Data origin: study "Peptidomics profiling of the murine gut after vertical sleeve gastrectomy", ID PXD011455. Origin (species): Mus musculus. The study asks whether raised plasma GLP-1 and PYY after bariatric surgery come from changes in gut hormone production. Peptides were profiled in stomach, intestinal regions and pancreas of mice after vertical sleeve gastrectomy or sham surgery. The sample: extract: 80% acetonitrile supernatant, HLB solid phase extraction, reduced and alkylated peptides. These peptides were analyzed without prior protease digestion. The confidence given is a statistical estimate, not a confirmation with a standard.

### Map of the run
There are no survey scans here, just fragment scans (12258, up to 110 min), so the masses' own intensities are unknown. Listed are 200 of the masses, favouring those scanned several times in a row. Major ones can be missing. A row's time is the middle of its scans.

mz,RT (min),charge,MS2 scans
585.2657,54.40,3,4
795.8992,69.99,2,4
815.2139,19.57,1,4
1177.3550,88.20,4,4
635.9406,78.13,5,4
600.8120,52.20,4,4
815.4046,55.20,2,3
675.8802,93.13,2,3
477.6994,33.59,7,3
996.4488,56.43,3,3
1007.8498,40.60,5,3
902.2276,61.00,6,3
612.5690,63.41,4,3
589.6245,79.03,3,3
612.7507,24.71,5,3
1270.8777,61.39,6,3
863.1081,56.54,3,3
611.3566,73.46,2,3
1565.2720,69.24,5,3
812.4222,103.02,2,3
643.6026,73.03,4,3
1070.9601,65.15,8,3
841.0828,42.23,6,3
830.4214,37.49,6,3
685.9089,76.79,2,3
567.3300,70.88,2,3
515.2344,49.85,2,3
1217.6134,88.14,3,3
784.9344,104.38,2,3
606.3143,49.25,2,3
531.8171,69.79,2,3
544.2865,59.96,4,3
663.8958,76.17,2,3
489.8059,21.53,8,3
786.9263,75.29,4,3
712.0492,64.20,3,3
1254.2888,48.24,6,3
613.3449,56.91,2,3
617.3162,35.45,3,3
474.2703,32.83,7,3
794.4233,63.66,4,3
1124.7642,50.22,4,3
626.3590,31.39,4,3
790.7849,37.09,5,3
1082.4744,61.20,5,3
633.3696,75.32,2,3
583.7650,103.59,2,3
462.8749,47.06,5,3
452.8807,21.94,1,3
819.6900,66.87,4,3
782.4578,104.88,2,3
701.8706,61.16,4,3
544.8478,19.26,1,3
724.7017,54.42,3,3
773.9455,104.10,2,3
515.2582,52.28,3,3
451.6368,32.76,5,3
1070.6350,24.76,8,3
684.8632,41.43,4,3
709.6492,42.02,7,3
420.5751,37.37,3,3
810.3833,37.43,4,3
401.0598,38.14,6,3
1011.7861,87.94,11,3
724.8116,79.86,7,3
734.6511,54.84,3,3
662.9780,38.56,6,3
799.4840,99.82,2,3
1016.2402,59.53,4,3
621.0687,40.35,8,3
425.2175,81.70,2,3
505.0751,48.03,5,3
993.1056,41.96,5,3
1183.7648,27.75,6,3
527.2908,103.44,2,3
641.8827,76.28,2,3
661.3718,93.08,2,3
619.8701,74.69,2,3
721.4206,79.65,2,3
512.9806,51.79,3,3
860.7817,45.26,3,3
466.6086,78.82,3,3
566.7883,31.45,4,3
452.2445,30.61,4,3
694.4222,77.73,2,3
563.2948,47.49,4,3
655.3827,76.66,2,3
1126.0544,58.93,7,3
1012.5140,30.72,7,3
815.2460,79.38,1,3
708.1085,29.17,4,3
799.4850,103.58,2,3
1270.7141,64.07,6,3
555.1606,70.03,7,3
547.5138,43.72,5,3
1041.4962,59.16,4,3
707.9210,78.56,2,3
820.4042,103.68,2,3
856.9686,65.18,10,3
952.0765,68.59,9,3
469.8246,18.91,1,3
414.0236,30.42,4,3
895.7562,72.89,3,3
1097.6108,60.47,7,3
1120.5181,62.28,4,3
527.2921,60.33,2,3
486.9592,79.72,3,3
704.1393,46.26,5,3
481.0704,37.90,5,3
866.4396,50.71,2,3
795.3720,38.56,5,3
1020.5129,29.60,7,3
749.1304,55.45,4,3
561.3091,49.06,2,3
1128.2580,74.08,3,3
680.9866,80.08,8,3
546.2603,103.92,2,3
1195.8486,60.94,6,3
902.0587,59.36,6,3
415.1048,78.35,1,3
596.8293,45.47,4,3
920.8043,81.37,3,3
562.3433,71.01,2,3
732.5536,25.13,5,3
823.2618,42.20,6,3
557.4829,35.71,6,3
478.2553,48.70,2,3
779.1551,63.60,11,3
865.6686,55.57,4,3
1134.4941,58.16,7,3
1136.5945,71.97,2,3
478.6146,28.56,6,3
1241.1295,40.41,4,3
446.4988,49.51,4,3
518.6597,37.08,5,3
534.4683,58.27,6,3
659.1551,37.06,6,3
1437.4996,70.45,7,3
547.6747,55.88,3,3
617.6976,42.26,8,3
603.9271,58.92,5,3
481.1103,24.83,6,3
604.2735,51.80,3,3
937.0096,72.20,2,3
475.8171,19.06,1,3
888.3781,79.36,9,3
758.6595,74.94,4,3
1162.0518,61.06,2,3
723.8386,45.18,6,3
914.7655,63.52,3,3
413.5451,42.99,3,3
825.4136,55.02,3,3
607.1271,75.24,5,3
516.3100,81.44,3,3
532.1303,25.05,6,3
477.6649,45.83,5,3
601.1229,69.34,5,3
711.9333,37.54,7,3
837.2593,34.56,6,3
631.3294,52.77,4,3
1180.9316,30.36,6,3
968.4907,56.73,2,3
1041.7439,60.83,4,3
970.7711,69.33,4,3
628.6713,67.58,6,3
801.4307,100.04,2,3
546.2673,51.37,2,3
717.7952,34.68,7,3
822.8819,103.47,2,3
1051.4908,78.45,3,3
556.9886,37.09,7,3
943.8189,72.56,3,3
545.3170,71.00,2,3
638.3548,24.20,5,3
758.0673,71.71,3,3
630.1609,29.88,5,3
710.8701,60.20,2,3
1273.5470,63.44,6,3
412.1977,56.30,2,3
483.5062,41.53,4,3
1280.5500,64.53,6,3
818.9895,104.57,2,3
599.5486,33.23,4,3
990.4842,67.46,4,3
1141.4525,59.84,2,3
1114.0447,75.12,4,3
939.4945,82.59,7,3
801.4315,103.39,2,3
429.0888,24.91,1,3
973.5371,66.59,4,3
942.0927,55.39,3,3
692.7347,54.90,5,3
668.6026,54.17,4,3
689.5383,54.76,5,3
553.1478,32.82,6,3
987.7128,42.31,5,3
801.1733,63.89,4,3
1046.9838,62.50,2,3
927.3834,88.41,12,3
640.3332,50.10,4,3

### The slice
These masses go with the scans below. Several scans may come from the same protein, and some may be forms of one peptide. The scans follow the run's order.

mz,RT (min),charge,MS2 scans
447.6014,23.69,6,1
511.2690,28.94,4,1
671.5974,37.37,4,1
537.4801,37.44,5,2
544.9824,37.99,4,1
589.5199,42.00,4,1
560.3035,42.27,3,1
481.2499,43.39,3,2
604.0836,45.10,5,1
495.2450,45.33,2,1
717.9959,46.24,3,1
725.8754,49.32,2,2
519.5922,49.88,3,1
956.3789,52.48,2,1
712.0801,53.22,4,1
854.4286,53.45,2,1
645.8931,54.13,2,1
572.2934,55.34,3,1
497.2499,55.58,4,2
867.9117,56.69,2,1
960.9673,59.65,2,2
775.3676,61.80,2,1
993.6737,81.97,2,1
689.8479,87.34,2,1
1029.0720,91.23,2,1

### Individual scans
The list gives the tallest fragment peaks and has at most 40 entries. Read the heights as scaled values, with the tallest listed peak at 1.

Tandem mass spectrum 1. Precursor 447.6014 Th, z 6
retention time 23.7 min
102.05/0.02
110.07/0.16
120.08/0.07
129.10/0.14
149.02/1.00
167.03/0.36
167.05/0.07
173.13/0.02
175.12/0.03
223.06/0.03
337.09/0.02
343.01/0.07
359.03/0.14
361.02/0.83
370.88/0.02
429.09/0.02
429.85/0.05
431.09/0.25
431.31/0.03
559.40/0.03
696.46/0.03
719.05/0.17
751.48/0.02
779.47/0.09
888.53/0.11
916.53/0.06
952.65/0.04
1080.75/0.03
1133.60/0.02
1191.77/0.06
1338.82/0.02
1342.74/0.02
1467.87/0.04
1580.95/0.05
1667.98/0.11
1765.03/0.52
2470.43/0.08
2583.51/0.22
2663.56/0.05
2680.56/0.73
Matched peaks: 175.12 y1 +R | 431.31 y3 +KK | 559.40 y4 +K | 696.46 y5 +H | 952.65 y7 +KK | 1080.75 y8 +K | 1338.82 y10 +EE | 1467.87 y11 +E | 1580.95 y12 +L | 1667.98 y13 +S | 1765.03 y14 +P | 2470.43 y20 | 2583.51 y21 +L | 779.47 b7 | 916.53 b8 +H | 1342.74 b12 | 1191.77 y9-H2O | 751.48 a7 | 2680.56 p | 102.05 Imm-E | 110.07 Imm-H
Possible peptides:
#1 PLARDLLHPSLEEEKKKHKKKR (prob. 99%)

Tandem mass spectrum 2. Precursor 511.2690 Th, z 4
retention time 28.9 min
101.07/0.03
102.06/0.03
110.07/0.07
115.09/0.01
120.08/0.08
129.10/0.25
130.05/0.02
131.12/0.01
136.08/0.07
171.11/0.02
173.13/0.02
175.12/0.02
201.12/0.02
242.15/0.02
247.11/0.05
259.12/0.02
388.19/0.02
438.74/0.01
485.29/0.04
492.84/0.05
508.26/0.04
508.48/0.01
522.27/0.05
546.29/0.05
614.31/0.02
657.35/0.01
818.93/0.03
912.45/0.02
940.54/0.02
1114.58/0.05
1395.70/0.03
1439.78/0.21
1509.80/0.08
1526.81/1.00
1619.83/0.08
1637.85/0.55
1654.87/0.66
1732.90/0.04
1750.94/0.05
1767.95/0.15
Matched peaks: 175.12 y1 +R | 485.29 y4 +RGP | 657.35 y6 +GD | 912.45 y9 +GPT | 1439.78 y14 | 1526.81 y15 +S | 1654.87 y16 +Q | 1767.95 y17 +L | 388.19 b3 +(pyro)-QYL | 1509.80 y15-NH3 | 1637.85 y16-NH3 | 818.93 y16-H2O++ | 1750.94 y17-NH3 | 247.11 a2 | 242.15 int. LQ | 101.07 Imm-Q | 136.08 Imm-Y
Possible peptides:
#1 (pyro)-QYLQSGSVRKGPTGDRGPR (prob. 90%)

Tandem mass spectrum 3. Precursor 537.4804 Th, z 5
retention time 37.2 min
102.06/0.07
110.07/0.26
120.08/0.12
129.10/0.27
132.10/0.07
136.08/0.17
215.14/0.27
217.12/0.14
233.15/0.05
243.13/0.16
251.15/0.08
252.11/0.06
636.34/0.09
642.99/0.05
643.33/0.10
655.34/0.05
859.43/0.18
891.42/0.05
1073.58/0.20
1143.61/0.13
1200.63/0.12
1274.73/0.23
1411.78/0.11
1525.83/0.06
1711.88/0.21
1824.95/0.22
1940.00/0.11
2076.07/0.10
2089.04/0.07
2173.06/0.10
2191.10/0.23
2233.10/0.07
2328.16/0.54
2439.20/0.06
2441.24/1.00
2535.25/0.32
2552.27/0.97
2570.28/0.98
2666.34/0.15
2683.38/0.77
Matched peaks: 132.10 y1 +I | 233.15 y2 +T | 1274.73 y11 | 1411.78 y12 +H | 1525.83 y13 +N | 1711.88 y15 +GE | 1824.95 y16 +L | 1940.00 y17 +D | 2191.10 y19 +NH | 2328.16 y20 +H | 2441.24 y21 +L | 2570.28 y22 +E | 243.13 b2 +IE | 2552.27 b22 | 2535.25 b22-NH3 | 215.14 a2 | 2683.38 p | 251.15 int. LH | 252.11 int. HN | 102.06 Imm-E | 110.07 Imm-H | 120.08 Imm-F
Possible peptides:
#1 IELHNHDLGENHHLRVSFSKSTI (prob. 99%)

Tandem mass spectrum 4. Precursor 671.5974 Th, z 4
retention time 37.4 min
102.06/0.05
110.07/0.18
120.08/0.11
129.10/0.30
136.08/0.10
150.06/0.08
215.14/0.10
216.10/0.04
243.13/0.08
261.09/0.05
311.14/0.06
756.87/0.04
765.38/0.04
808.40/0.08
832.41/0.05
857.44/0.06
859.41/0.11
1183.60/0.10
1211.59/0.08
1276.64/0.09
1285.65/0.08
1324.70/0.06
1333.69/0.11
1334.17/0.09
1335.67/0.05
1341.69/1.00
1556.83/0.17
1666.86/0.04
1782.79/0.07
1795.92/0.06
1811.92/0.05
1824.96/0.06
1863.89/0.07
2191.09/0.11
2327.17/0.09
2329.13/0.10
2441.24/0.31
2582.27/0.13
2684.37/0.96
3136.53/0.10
Same neutral mass as scan 3, at another charge and at about the same time. Recurring here: that scan's b2, y16, y19 and y21.
Matched peaks: 1824.96 y16 | 2191.09 y19 +NHD | 2441.24 y21 +LH | 1285.65 y22++ +E | 857.44 y22+++ | 243.13 b2 +IE | 859.41 b7 | 1276.64 b22++ | 215.14 a2 | 102.06 Imm-E | 110.07 Imm-H | 120.08 Imm-F
Possible peptides:
#1 IELHNHDLGENHHLRVSFSKSTI (prob. 60%)

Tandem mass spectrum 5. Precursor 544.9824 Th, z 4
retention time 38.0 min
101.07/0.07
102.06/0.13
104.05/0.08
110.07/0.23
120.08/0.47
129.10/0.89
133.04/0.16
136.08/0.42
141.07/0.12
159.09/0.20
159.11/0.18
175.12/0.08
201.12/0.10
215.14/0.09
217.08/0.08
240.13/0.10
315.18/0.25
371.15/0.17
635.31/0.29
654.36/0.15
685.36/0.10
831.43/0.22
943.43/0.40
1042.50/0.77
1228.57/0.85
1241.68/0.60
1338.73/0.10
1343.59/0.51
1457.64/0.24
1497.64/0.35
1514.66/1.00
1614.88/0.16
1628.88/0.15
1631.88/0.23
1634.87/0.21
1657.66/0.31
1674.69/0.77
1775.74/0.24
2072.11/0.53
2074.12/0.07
Matched peaks: 175.12 y1 +R | 654.36 y4 +HRW | 943.43 y6 +C(cam)E | 1042.50 y7 +V | 1228.57 y8 +W | 1343.59 y9 +D | 1457.64 y10 +N | 1514.66 y11 +G | 1674.69 y12 +C(cam) | 1775.74 y13 +T | 1497.64 y11-NH3 | 1657.66 y12-NH3 | 217.08 int. DT | 102.06 Imm-E | 110.07 Imm-H | 133.04 Imm-C(cam) | 159.09 Imm-W
Possible peptides:
#1 NADTTC(cam)GNDWVC(cam)EHRWR (prob. 99%)

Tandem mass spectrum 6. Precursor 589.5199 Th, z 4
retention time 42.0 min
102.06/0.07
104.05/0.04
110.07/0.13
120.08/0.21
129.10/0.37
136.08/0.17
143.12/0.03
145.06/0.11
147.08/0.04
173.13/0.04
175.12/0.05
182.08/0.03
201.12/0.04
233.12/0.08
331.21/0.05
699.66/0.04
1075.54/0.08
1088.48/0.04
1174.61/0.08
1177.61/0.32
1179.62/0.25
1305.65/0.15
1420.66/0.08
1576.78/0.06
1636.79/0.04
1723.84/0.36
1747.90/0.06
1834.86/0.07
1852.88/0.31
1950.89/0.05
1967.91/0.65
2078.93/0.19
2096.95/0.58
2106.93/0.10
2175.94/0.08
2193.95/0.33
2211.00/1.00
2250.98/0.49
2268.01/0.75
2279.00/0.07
Matched peaks: 175.12 y1 +R | 331.21 y3 +GV | 1075.54 y9 | 1174.61 y10 +V | 1305.65 y11 +M | 1420.66 y12 +D | 1576.78 y13 +R | 1723.84 y14 +F | 1852.88 y15 +E | 1967.91 y16 +D | 2096.95 y17 +E | 699.66 y17+++ | 2211.00 y18 +N | 2268.01 y19 +G | 145.06 b2 +SG | 1834.86 y15-H2O | 1950.89 y16-NH3 | 2078.93 y17-H2O | 2193.95 y18-NH3 | 2250.98 y19-NH3 | 173.13 int. VT-CO | 201.12 int. VT | 102.06 Imm-E | 104.05 Imm-M | 120.08 Imm-F
Possible peptides:
#1 SGNEDEFRDMVTRC(cam)NNVGVR (prob. 99%)

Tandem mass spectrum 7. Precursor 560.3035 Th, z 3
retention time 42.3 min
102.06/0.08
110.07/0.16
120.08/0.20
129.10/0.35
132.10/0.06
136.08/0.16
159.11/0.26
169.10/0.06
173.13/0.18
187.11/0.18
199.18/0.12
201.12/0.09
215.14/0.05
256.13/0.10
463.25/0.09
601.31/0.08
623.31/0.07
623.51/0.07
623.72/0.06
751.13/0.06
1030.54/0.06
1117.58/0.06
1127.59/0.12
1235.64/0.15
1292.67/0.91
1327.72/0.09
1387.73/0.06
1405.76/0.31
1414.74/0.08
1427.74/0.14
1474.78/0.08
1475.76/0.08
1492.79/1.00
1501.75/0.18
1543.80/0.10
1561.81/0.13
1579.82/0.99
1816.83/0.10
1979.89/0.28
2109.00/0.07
Matched peaks: 463.25 y4 | 1235.64 y10 | 1292.67 y11 +G | 1405.76 y12 +L | 1492.79 y13 +S | 1579.82 y14 +S | 187.11 b2 +VS | 1414.74 b13 | 1474.78 y13-H2O | 1475.76 y13-NH3 | 1561.81 y14-H2O | 169.10 b2-H2O | 256.13 b3-H2O | 159.11 a2 | 173.13 int. SL-CO | 201.12 int. SL | 215.14 int. TL | 120.08 Imm-F
Possible peptides:
#1 VSSLGC(cam)NTLRKPTVF (prob. 99%)

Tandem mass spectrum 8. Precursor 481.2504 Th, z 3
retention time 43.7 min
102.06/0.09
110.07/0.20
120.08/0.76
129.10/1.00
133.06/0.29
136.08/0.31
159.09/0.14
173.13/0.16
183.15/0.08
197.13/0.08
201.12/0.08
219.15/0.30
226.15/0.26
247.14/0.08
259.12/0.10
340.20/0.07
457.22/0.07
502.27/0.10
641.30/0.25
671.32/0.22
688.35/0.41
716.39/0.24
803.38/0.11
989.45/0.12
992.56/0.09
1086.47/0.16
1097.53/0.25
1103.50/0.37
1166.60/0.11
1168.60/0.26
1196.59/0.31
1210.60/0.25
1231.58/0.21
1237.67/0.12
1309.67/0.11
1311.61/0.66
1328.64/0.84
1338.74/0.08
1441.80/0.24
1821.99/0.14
Matched peaks: 133.06 y1 +N | 502.27 y4 +RNV | 688.35 y5 +W | 803.38 y6 +D | 989.45 y7 +W | 1103.50 y8 +N | 1328.64 y10 +PK | 1210.60 b9 | 1309.67 b10 +V | 671.32 y5-NH3 | 1086.47 y8-NH3 | 1311.61 y10-NH3 | 183.15 a2 | 226.15 int. PK | 340.20 int. PKN | 159.09 Imm-W
Possible peptides:
#1 LPKNWDWRNVN (prob. 99%)

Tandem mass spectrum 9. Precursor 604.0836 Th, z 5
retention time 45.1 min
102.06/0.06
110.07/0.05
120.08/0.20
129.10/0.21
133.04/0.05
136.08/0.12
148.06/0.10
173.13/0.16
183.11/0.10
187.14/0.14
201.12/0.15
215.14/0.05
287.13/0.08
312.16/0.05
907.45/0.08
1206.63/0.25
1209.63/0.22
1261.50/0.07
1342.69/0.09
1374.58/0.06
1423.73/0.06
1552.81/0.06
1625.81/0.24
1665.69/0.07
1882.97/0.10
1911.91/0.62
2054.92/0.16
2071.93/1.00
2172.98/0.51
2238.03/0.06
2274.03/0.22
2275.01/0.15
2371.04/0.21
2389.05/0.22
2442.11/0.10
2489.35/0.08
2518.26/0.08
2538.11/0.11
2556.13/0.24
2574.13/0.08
Matched peaks: 1625.81 y11 | 1911.91 y14 +GND | 2071.93 y15 +C(cam) | 2172.98 y16 +T | 2274.03 y17 +T | 2389.05 y18 +D | 2574.13 y20 +NA | 2054.92 y15-NH3 | 2371.04 y18-H2O | 2556.13 y20-H2O | 312.16 b3-H2O | 102.06 a1 | 201.12 a2 | 187.14 int. TI-CO | 215.14 int. TI | 110.07 Imm-H | 133.04 Imm-C(cam)
Possible peptides:
#1 EVTINADTTC(cam)GNDWVC(cam)EHRWRQIR (prob. 90%)

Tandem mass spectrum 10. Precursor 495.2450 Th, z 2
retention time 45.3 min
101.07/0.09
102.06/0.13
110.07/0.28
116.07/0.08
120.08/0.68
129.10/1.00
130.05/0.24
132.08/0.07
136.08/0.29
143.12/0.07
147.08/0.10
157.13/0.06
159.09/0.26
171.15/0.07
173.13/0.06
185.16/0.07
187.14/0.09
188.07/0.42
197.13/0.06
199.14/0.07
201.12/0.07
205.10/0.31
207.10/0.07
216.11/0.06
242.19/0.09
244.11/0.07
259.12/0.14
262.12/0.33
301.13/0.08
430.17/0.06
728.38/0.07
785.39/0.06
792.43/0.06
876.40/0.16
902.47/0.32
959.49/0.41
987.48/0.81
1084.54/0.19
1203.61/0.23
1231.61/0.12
Matched peaks: 205.10 y1 +W | 262.12 y2 +G | 876.40 y7 | 242.19 b2 +LK | 728.38 b6 | 785.39 b7 +G | 430.17 y4-H2O | 102.06 Imm-E | 159.09 Imm-W
Possible peptides:
#1 LKNWGEGW (prob. 85%)

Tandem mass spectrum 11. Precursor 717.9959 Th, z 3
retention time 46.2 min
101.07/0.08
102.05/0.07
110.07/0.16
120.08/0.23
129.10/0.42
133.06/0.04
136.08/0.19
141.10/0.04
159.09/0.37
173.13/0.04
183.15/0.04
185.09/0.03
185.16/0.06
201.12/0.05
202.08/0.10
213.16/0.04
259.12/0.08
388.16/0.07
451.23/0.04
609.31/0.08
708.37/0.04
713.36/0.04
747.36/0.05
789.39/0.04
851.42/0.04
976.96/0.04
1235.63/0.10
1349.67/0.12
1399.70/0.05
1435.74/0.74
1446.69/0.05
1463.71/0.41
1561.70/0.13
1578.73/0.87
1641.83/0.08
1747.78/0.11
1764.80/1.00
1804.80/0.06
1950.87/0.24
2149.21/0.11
Matched peaks: 1235.63 y11 | 1349.67 y12 +N | 1463.71 y13 +N | 1578.73 y14 +D | 1764.80 y15 +W | 1950.87 y16 +W | 202.08 b2 +SN | 388.16 b3 +W | 609.31 y11-H2O++ | 1446.69 y13-NH3 | 1561.70 y14-NH3 | 1747.78 y15-NH3 | 101.07 Imm-Q | 120.08 Imm-F | 159.09 Imm-W
Possible peptides:
#1 SNWWDNNSNQVAFSRGNR (prob. 90%)

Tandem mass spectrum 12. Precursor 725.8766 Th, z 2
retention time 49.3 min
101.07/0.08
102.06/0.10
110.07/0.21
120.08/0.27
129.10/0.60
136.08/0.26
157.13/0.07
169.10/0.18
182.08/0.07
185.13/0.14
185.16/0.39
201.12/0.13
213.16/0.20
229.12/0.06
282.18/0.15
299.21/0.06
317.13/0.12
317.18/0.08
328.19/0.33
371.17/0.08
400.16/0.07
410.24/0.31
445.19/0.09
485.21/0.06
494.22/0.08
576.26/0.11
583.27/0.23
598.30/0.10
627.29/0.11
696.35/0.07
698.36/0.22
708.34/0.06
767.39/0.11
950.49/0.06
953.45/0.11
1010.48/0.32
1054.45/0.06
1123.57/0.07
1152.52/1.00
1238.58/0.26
Matched peaks: 182.08 y1 +Y | 583.27 y5 | 696.35 y6 +I | 767.39 y7 +A | 953.45 y9 +GE | 1010.48 y10 +G | 1238.58 y12 +DL | 213.16 b2 +VI | 328.19 b3 +D | 185.16 a2 | 299.21 int. IKG | 102.06 Imm-E | 136.08 Imm-Y
Possible peptides:
#1 VIDLGGEAIKGSEY (prob. 99%)

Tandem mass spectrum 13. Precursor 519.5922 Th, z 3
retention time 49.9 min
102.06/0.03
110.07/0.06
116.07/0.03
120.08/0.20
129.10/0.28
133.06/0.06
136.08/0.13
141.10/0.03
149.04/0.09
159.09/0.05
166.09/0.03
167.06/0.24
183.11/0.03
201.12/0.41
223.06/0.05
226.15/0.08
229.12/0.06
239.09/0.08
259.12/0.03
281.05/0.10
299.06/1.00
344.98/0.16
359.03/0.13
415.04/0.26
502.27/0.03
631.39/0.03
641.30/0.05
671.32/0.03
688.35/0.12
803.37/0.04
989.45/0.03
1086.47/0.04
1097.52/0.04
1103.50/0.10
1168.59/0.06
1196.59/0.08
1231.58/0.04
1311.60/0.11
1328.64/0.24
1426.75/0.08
Against scan 8, the neutral mass is about 115.03 Da heavier. Shared peaks include scan 8's y1, y4, y5, y6, y7, y8 and y10.
Matched peaks: 133.06 y1 +N | 502.27 y4 +RNV | 688.35 y5 +W | 803.37 y6 +D | 989.45 y7 +W | 1103.50 y8 +N | 1231.58 y9 +K | 1328.64 y10 +P | 229.12 b2 +DL | 671.32 y5-NH3 | 1086.47 y8-NH3 | 201.12 a2 | 641.30 int. PKNWD | 159.09 Imm-W
Possible peptides:
#1 DLPKNWDWRNVN (prob. 99%)

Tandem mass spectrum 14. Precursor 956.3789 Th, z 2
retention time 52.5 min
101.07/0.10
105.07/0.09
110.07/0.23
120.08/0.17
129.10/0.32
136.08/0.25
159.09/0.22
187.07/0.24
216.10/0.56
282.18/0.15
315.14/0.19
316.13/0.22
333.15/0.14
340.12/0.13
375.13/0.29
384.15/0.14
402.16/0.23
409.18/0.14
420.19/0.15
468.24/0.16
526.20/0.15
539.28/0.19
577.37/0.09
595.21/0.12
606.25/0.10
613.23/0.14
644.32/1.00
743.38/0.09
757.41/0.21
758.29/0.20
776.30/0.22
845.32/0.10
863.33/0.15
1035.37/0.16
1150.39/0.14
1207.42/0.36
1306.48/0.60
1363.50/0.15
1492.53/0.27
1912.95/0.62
Matched peaks: 333.15 y2 +QW | 420.19 y3 +S | 606.25 y5 +GE | 340.12 b3 +HSD | 526.20 b4 +W | 613.23 b5 +S | 776.30 b6 +Y | 863.33 b7 +S | 1035.37 b9 +GD | 1150.39 b10 +D | 1207.42 b11 +G | 1306.48 b12 +V | 1363.50 b13 +G | 1492.53 b14 +E | 315.14 y2-H2O | 316.13 y2-NH3 | 758.29 b6-H2O | 845.32 b7-H2O | 595.21 b11-H2O++ | 187.07 int. GE | 216.10 int. SQ | 402.16 int. GESQ | 101.07 Imm-Q | 110.07 Imm-H | 136.08 Imm-Y | 159.09 Imm-W
Possible peptides:
#1 HSDWSYSGDDGVGESQW (prob. 99%)

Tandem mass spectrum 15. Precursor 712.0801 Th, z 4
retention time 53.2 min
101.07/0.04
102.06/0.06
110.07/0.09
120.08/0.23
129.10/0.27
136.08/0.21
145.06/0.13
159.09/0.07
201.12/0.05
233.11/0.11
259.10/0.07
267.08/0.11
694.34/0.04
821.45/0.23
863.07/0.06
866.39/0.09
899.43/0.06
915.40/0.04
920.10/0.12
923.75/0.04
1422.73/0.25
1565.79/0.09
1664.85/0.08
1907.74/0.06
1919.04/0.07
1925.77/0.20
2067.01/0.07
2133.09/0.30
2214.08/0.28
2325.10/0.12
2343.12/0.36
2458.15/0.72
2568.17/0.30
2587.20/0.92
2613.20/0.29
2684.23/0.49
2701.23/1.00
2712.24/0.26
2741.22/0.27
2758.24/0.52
Relative to scan 6, the neutral mass is about 490.24 Da heavier. Shared peaks include that scan's b2. Shifted by that mass: that scan's y3 to 821.45 (y7 here), y9 to 1565.79 (y13 here), y10 to 1664.85 (y14 here), y13 to 2067.01 (y17 here), y14 to 2214.08 (y18 here).
Matched peaks: 233.11 y2 +VD | 821.45 y7 | 1565.79 y13 | 1664.85 y14 +V | 2067.01 y17 +RDM | 2214.08 y18 +F | 2343.12 y19 +E | 2458.15 y20 +D | 2587.20 y21 +E | 863.07 y21+++ | 2701.23 y22 +N | 2758.24 y23 +G | 920.10 y23+++ | 145.06 b2 +SG | 259.10 b3 +N | 1925.77 b16 | 2613.20 b22 | 2712.24 b23 +V | 2325.10 y19-H2O | 2684.23 y22-NH3 | 2741.22 y23-NH3 | 1907.74 b16-H2O | 201.12 int. VT | 102.06 Imm-E | 120.08 Imm-F | 136.08 Imm-Y
Possible peptides:
#1 SGNEDEFRDMVTRC(cam)NNVGVRIYVD (prob. 99%)

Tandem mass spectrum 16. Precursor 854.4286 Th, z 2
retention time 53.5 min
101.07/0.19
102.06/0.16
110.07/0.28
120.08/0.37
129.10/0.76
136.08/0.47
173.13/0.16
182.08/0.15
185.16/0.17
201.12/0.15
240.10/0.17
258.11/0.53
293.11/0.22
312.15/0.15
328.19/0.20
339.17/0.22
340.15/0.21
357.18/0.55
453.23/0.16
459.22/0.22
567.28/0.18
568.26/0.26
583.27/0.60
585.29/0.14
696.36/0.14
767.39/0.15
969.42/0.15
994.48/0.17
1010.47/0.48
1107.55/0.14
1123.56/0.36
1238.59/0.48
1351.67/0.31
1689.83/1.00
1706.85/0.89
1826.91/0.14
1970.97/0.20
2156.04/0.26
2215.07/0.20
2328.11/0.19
Relative to scan 12, this peptide measures about 257.10 Da heavier. Shared peaks include scan 12's y1, y5, y6, y7, y10 and y12. Moved by the same mass: scan 12's b3 to 585.29 (b5 here).
Matched peaks: 182.08 y1 +Y | 583.27 y5 | 696.36 y6 +I | 767.39 y7 +A | 1010.47 y10 +GGE | 1123.56 y11 +L | 1238.59 y12 +D | 1351.67 y13 +I | 258.11 b2 +QE | 357.18 b3 +V | 585.29 b5 +ID | 293.11 y2-H2O | 240.10 b2-H2O | 339.17 b3-H2O | 340.15 b3-NH3 | 453.23 b4-NH3 | 567.28 b5-H2O | 568.26 b5-NH3 | 994.48 b10-H2O | 101.07 a1 | 328.19 int. VID | 102.06 Imm-E | 136.08 Imm-Y
Possible peptides:
#1 QEVIDLGGEAIKGSEY (prob. 99%)

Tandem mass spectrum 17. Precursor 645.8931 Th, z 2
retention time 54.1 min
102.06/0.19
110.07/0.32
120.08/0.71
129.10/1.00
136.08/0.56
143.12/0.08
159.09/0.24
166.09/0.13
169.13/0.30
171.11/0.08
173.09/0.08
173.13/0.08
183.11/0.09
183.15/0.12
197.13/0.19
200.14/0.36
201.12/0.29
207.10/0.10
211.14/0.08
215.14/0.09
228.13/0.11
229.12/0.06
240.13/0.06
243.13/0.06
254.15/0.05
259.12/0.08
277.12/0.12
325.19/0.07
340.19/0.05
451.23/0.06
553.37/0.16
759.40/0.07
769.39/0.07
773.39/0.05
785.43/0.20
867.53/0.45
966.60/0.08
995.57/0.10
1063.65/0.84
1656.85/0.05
Matched peaks: 553.37 y5 | 867.53 y9 | 966.60 y10 +V | 1063.65 y11 +P | 228.13 b2 +NL | 325.19 b3 +P | 129.10 y1-H2O | 200.14 a2 | 254.15 int. PVG
Possible peptides:
#1 NLPVGGLSPPVLK (prob. 90%)

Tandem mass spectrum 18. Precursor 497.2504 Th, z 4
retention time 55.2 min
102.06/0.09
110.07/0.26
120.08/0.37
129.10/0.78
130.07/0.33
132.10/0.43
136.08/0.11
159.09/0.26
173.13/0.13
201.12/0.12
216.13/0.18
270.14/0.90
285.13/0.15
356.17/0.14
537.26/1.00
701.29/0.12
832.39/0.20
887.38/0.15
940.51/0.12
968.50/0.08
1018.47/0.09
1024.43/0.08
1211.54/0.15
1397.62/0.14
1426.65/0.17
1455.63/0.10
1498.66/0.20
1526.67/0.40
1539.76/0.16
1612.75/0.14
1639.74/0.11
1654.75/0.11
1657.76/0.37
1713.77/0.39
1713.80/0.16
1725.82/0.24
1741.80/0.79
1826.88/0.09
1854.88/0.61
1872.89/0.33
Matched peaks: 132.10 y1 +L | 832.39 y7 | 1018.47 y8 +W | 1657.76 y13 | 1872.89 y15 +SK | 201.12 b2 +IS | 968.50 b8 | 1539.76 b13 | 1725.82 b14 +W | 1854.88 b15 +E | 1639.74 y13-H2O | 173.13 a2 | 940.51 a8 | 1826.88 a15 | 356.17 int. AFH | 102.06 Imm-E | 110.07 Imm-H | 120.08 Imm-F | 159.09 Imm-W
Possible peptides:
#1 ISKAFHFHWGGRDWEL (prob. 99%)

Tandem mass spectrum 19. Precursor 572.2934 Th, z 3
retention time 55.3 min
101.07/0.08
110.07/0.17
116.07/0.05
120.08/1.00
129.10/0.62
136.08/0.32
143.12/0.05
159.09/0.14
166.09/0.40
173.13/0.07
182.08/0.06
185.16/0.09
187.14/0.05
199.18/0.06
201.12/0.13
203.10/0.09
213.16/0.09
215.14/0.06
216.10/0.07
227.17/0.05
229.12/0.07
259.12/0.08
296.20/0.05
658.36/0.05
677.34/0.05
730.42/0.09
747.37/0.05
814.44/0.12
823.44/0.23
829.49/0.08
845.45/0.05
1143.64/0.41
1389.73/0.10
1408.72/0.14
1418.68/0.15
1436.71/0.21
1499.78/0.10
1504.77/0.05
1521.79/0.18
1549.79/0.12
Matched peaks: 166.09 y1 +F | 823.44 y7 | 1499.78 y12 | 216.10 b2 +NT | 677.34 b5 +KWF | 1436.71 b12 | 1549.79 b13 +I | 1418.68 b12-H2O | 1408.72 a12 | 1521.79 a13 | 101.07 Imm-Q | 120.08 Imm-F | 159.09 Imm-W
Possible peptides:
#1 NTKWFSQGSRPFIF (prob. 90%)

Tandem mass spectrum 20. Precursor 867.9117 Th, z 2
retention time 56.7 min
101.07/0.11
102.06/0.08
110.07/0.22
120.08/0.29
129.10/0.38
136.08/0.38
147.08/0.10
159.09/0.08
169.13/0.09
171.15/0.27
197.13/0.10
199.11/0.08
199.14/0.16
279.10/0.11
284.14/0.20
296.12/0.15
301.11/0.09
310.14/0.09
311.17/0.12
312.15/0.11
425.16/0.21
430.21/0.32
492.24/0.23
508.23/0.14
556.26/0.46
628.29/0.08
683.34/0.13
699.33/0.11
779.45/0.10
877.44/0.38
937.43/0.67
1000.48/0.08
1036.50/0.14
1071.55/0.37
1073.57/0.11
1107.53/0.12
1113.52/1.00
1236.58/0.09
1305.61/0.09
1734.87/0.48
Matched peaks: 147.08 y1 +Q | 430.21 y3 +PW | 937.43 y7 | 1036.50 y8 +V | 1107.53 y9 +A | 1236.58 y10 +E | 199.14 b2 +VV | 628.29 b6 | 699.33 b7 +A | 1305.61 b12 | 877.44 b9-H2O | 171.15 a2 | 301.11 int. NGE | 508.23 int. PHSW | 101.07 Imm-Q | 102.06 Imm-E | 110.07 Imm-H | 159.09 Imm-W
Possible peptides:
#1 VVNGEEAVPHSWPWQ (prob. 99%)

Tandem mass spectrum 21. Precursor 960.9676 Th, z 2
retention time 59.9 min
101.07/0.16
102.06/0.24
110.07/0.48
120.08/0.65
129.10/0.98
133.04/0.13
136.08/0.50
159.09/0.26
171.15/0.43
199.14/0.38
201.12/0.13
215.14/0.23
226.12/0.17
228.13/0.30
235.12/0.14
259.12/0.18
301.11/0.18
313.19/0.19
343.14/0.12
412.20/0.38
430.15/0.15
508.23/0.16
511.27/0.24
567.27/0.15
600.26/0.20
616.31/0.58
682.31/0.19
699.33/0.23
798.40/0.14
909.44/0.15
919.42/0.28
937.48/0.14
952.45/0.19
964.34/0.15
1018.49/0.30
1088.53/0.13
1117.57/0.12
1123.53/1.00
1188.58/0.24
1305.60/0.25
Compared with scan 20, this peptide measures about 186.11 Da heavier. The peaks in common include that scan's b2 and b7. Shifted by that mass: that scan's y3 to 616.31 (y5 here), y7 to 1123.53 (y9 here).
Matched peaks: 616.31 y5 | 1123.53 y9 | 199.14 b2 +VV | 313.19 b3 +N | 699.33 b7 | 798.40 b8 +V | 682.31 b7-NH3 | 171.15 a2 | 952.45 p-NH3++ | 301.11 int. NGE | 412.20 int. PWQ | 430.15 int. NGEE | 508.23 int. PHSW | 511.27 int. PWQV | 101.07 Imm-Q | 102.06 Imm-E | 110.07 Imm-H | 159.09 Imm-W
Possible peptides:
#1 VVNGEEAVPHSWPWQVS (prob. 90%)

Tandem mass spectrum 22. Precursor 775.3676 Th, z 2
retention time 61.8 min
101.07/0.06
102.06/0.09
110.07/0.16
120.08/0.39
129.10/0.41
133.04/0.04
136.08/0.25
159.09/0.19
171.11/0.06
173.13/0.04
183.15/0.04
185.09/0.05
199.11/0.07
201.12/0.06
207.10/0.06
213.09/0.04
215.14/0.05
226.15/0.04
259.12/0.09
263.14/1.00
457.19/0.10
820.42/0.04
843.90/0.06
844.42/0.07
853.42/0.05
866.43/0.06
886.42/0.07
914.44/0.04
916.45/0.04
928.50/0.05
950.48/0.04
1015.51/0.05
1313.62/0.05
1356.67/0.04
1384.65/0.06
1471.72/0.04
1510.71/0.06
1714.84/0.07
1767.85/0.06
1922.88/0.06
Matched peaks: 263.14 y2 +PF | 1384.65 b13 | 102.06 Imm-E | 110.07 Imm-H | 120.08 Imm-F
Possible peptides:
#1 KAHFSISNSAEDPF (prob. 35%)

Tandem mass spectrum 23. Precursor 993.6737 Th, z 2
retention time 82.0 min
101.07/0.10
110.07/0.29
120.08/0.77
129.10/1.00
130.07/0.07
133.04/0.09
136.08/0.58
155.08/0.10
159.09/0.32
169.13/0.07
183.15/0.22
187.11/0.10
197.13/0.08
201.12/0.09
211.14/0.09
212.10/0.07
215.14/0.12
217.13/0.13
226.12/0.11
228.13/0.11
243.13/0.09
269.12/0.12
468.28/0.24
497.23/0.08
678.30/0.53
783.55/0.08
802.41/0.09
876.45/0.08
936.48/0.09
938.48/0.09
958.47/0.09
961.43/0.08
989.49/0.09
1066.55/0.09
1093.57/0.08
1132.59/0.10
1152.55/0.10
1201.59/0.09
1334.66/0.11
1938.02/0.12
Matched peaks: none
Possible peptides: no peptide assigned

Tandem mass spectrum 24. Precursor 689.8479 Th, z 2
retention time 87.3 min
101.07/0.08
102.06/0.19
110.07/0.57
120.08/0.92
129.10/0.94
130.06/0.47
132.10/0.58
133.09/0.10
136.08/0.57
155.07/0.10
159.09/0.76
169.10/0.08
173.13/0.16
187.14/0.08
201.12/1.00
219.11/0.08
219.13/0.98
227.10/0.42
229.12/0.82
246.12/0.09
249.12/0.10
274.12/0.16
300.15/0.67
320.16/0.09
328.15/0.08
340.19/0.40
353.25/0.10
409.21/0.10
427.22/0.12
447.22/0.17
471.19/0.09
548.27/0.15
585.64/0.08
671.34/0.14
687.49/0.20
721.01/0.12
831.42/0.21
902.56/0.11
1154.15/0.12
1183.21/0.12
Matched peaks: 132.10 y1 +L | 219.13 y2 +S | 831.42 y7 | 229.12 b2 +DL | 300.15 b3 +A | 447.22 b4 +F | 548.27 b5 +T | 201.12 a2 | 219.11 int. AF | 227.10 int. PE | 246.12 int. SW-CO | 249.12 int. FT | 274.12 int. SW | 320.16 int. AFT | 328.15 int. TPE | 340.19 int. PEI | 427.22 int. PEIS | 102.06 Imm-E | 120.08 Imm-F | 159.09 Imm-W
Possible peptides:
#1 DLAFTPEISWSL (prob. 95%)

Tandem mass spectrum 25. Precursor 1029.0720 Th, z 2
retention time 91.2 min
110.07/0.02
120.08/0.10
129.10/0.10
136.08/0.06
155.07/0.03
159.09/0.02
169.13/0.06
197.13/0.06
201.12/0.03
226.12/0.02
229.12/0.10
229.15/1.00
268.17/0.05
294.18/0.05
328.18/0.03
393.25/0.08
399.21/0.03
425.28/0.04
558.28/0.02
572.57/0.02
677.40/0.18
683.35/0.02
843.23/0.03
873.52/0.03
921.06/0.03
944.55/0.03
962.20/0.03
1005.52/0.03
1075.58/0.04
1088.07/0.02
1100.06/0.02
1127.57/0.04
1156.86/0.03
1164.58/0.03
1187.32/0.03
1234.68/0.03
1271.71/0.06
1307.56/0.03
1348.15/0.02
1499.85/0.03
Matched peaks: 229.15 y2 +PL | 425.28 y4 +PV | 1499.85 y15 | 229.12 b2 +DL | 328.18 b3 +V | 558.28 b5 +ET | 1234.68 b12 | 201.12 a2 | 169.13 int. PV-CO | 197.13 int. PV | 268.17 int. PVA | 294.18 int. PPV | 393.25 int. PPVV | 399.21 int. PVAM
Possible peptides:
#1 DLVETPPVVGNLPVAMPVPL (prob. 90%)

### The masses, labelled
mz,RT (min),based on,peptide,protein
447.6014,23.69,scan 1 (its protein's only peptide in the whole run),PLARDLLHPSLEEEKKKHKKKR,Rps27l (rests on one peptide)
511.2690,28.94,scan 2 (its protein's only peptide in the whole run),(pyro)-QYLQSGSVRKGPTGDRGPR,Col1a2 (rests on one peptide)
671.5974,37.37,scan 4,IELHNHDLGENHHLRVSFSKSTI (uncertain),"Ptbp1 (or a close relative), if the peptide is right"
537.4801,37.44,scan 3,IELHNHDLGENHHLRVSFSKSTI,Ptbp1 (or a close relative)
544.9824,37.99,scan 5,NADTTC(cam)GNDWVC(cam)EHRWR,Amy2a5
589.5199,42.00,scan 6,SGNEDEFRDMVTRC(cam)NNVGVR,Amy2a5
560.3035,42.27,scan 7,VSSLGC(cam)NTLRKPTVF,Cela3b
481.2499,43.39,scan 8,LPKNWDWRNVN,Ctsz
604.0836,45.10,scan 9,EVTINADTTC(cam)GNDWVC(cam)EHRWRQIR,Amy2a5
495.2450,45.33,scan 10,LKNWGEGW,Amy2a5 (or a close relative)
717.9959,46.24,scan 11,SNWWDNNSNQVAFSRGNR,Amy2a5
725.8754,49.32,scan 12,VIDLGGEAIKGSEY,Amy2a5
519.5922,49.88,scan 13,DLPKNWDWRNVN,Ctsz
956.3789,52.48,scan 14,HSDWSYSGDDGVGESQW,Ca6
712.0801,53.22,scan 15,SGNEDEFRDMVTRC(cam)NNVGVRIYVD,Amy2a5
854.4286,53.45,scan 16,QEVIDLGGEAIKGSEY,Amy2a5
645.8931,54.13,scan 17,NLPVGGLSPPVLK,Bpifb9a
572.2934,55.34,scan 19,NTKWFSQGSRPFIF,Amy2a5 (or a close relative)
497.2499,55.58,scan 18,ISKAFHFHWGGRDWEL,Ca6
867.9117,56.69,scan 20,VVNGEEAVPHSWPWQ,Cela3b
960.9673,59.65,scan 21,VVNGEEAVPHSWPWQVS,Cela3b
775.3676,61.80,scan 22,KAHFSISNSAEDPF (only a guess),"Amy2a5 (or a close relative), if the peptide is right"
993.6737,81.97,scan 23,no label,-
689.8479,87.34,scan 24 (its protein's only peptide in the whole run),DLAFTPEISWSL,Mug1 (rests on one peptide)
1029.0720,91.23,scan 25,DLVETPPVVGNLPVAMPVPL,Bpifb9a

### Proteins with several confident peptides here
- Scans 5, 6, 9, 10, 11, 12, 15, 16 and 19: 9 peptides of Pancreatic alpha-amylase 2a5 (Amy2a5, P00688). These scans cover residues 88-111, 230-259, 289-296, 381-404 and 419-436 of its 508 residues. 2 of the peptides could also come from a close relative. Scan 22 may belong here too.
- Scans 7, 20 and 21: 3 peptides of Chymotrypsin-like elastase family member 3B (Cela3b, Q9CQ52). These scans cover residues 28-44 and 238-252 of its 269 residues.
- Scans 8 and 13: 2 peptides of Cathepsin Z (Ctsz, Q9WUU7). These scans cover residues 63-74 of its 306 residues.
- Scans 14 and 18: 2 peptides of Carbonic anhydrase 6 (Ca6, P18761). These scans cover residues 18-34 and 105-120 of its 317 residues.
- Scans 17 and 25: 2 peptides of Vomeromodulin (Bpifb9a, Q80XI7). These scans cover residues 19-51 of its 591 residues.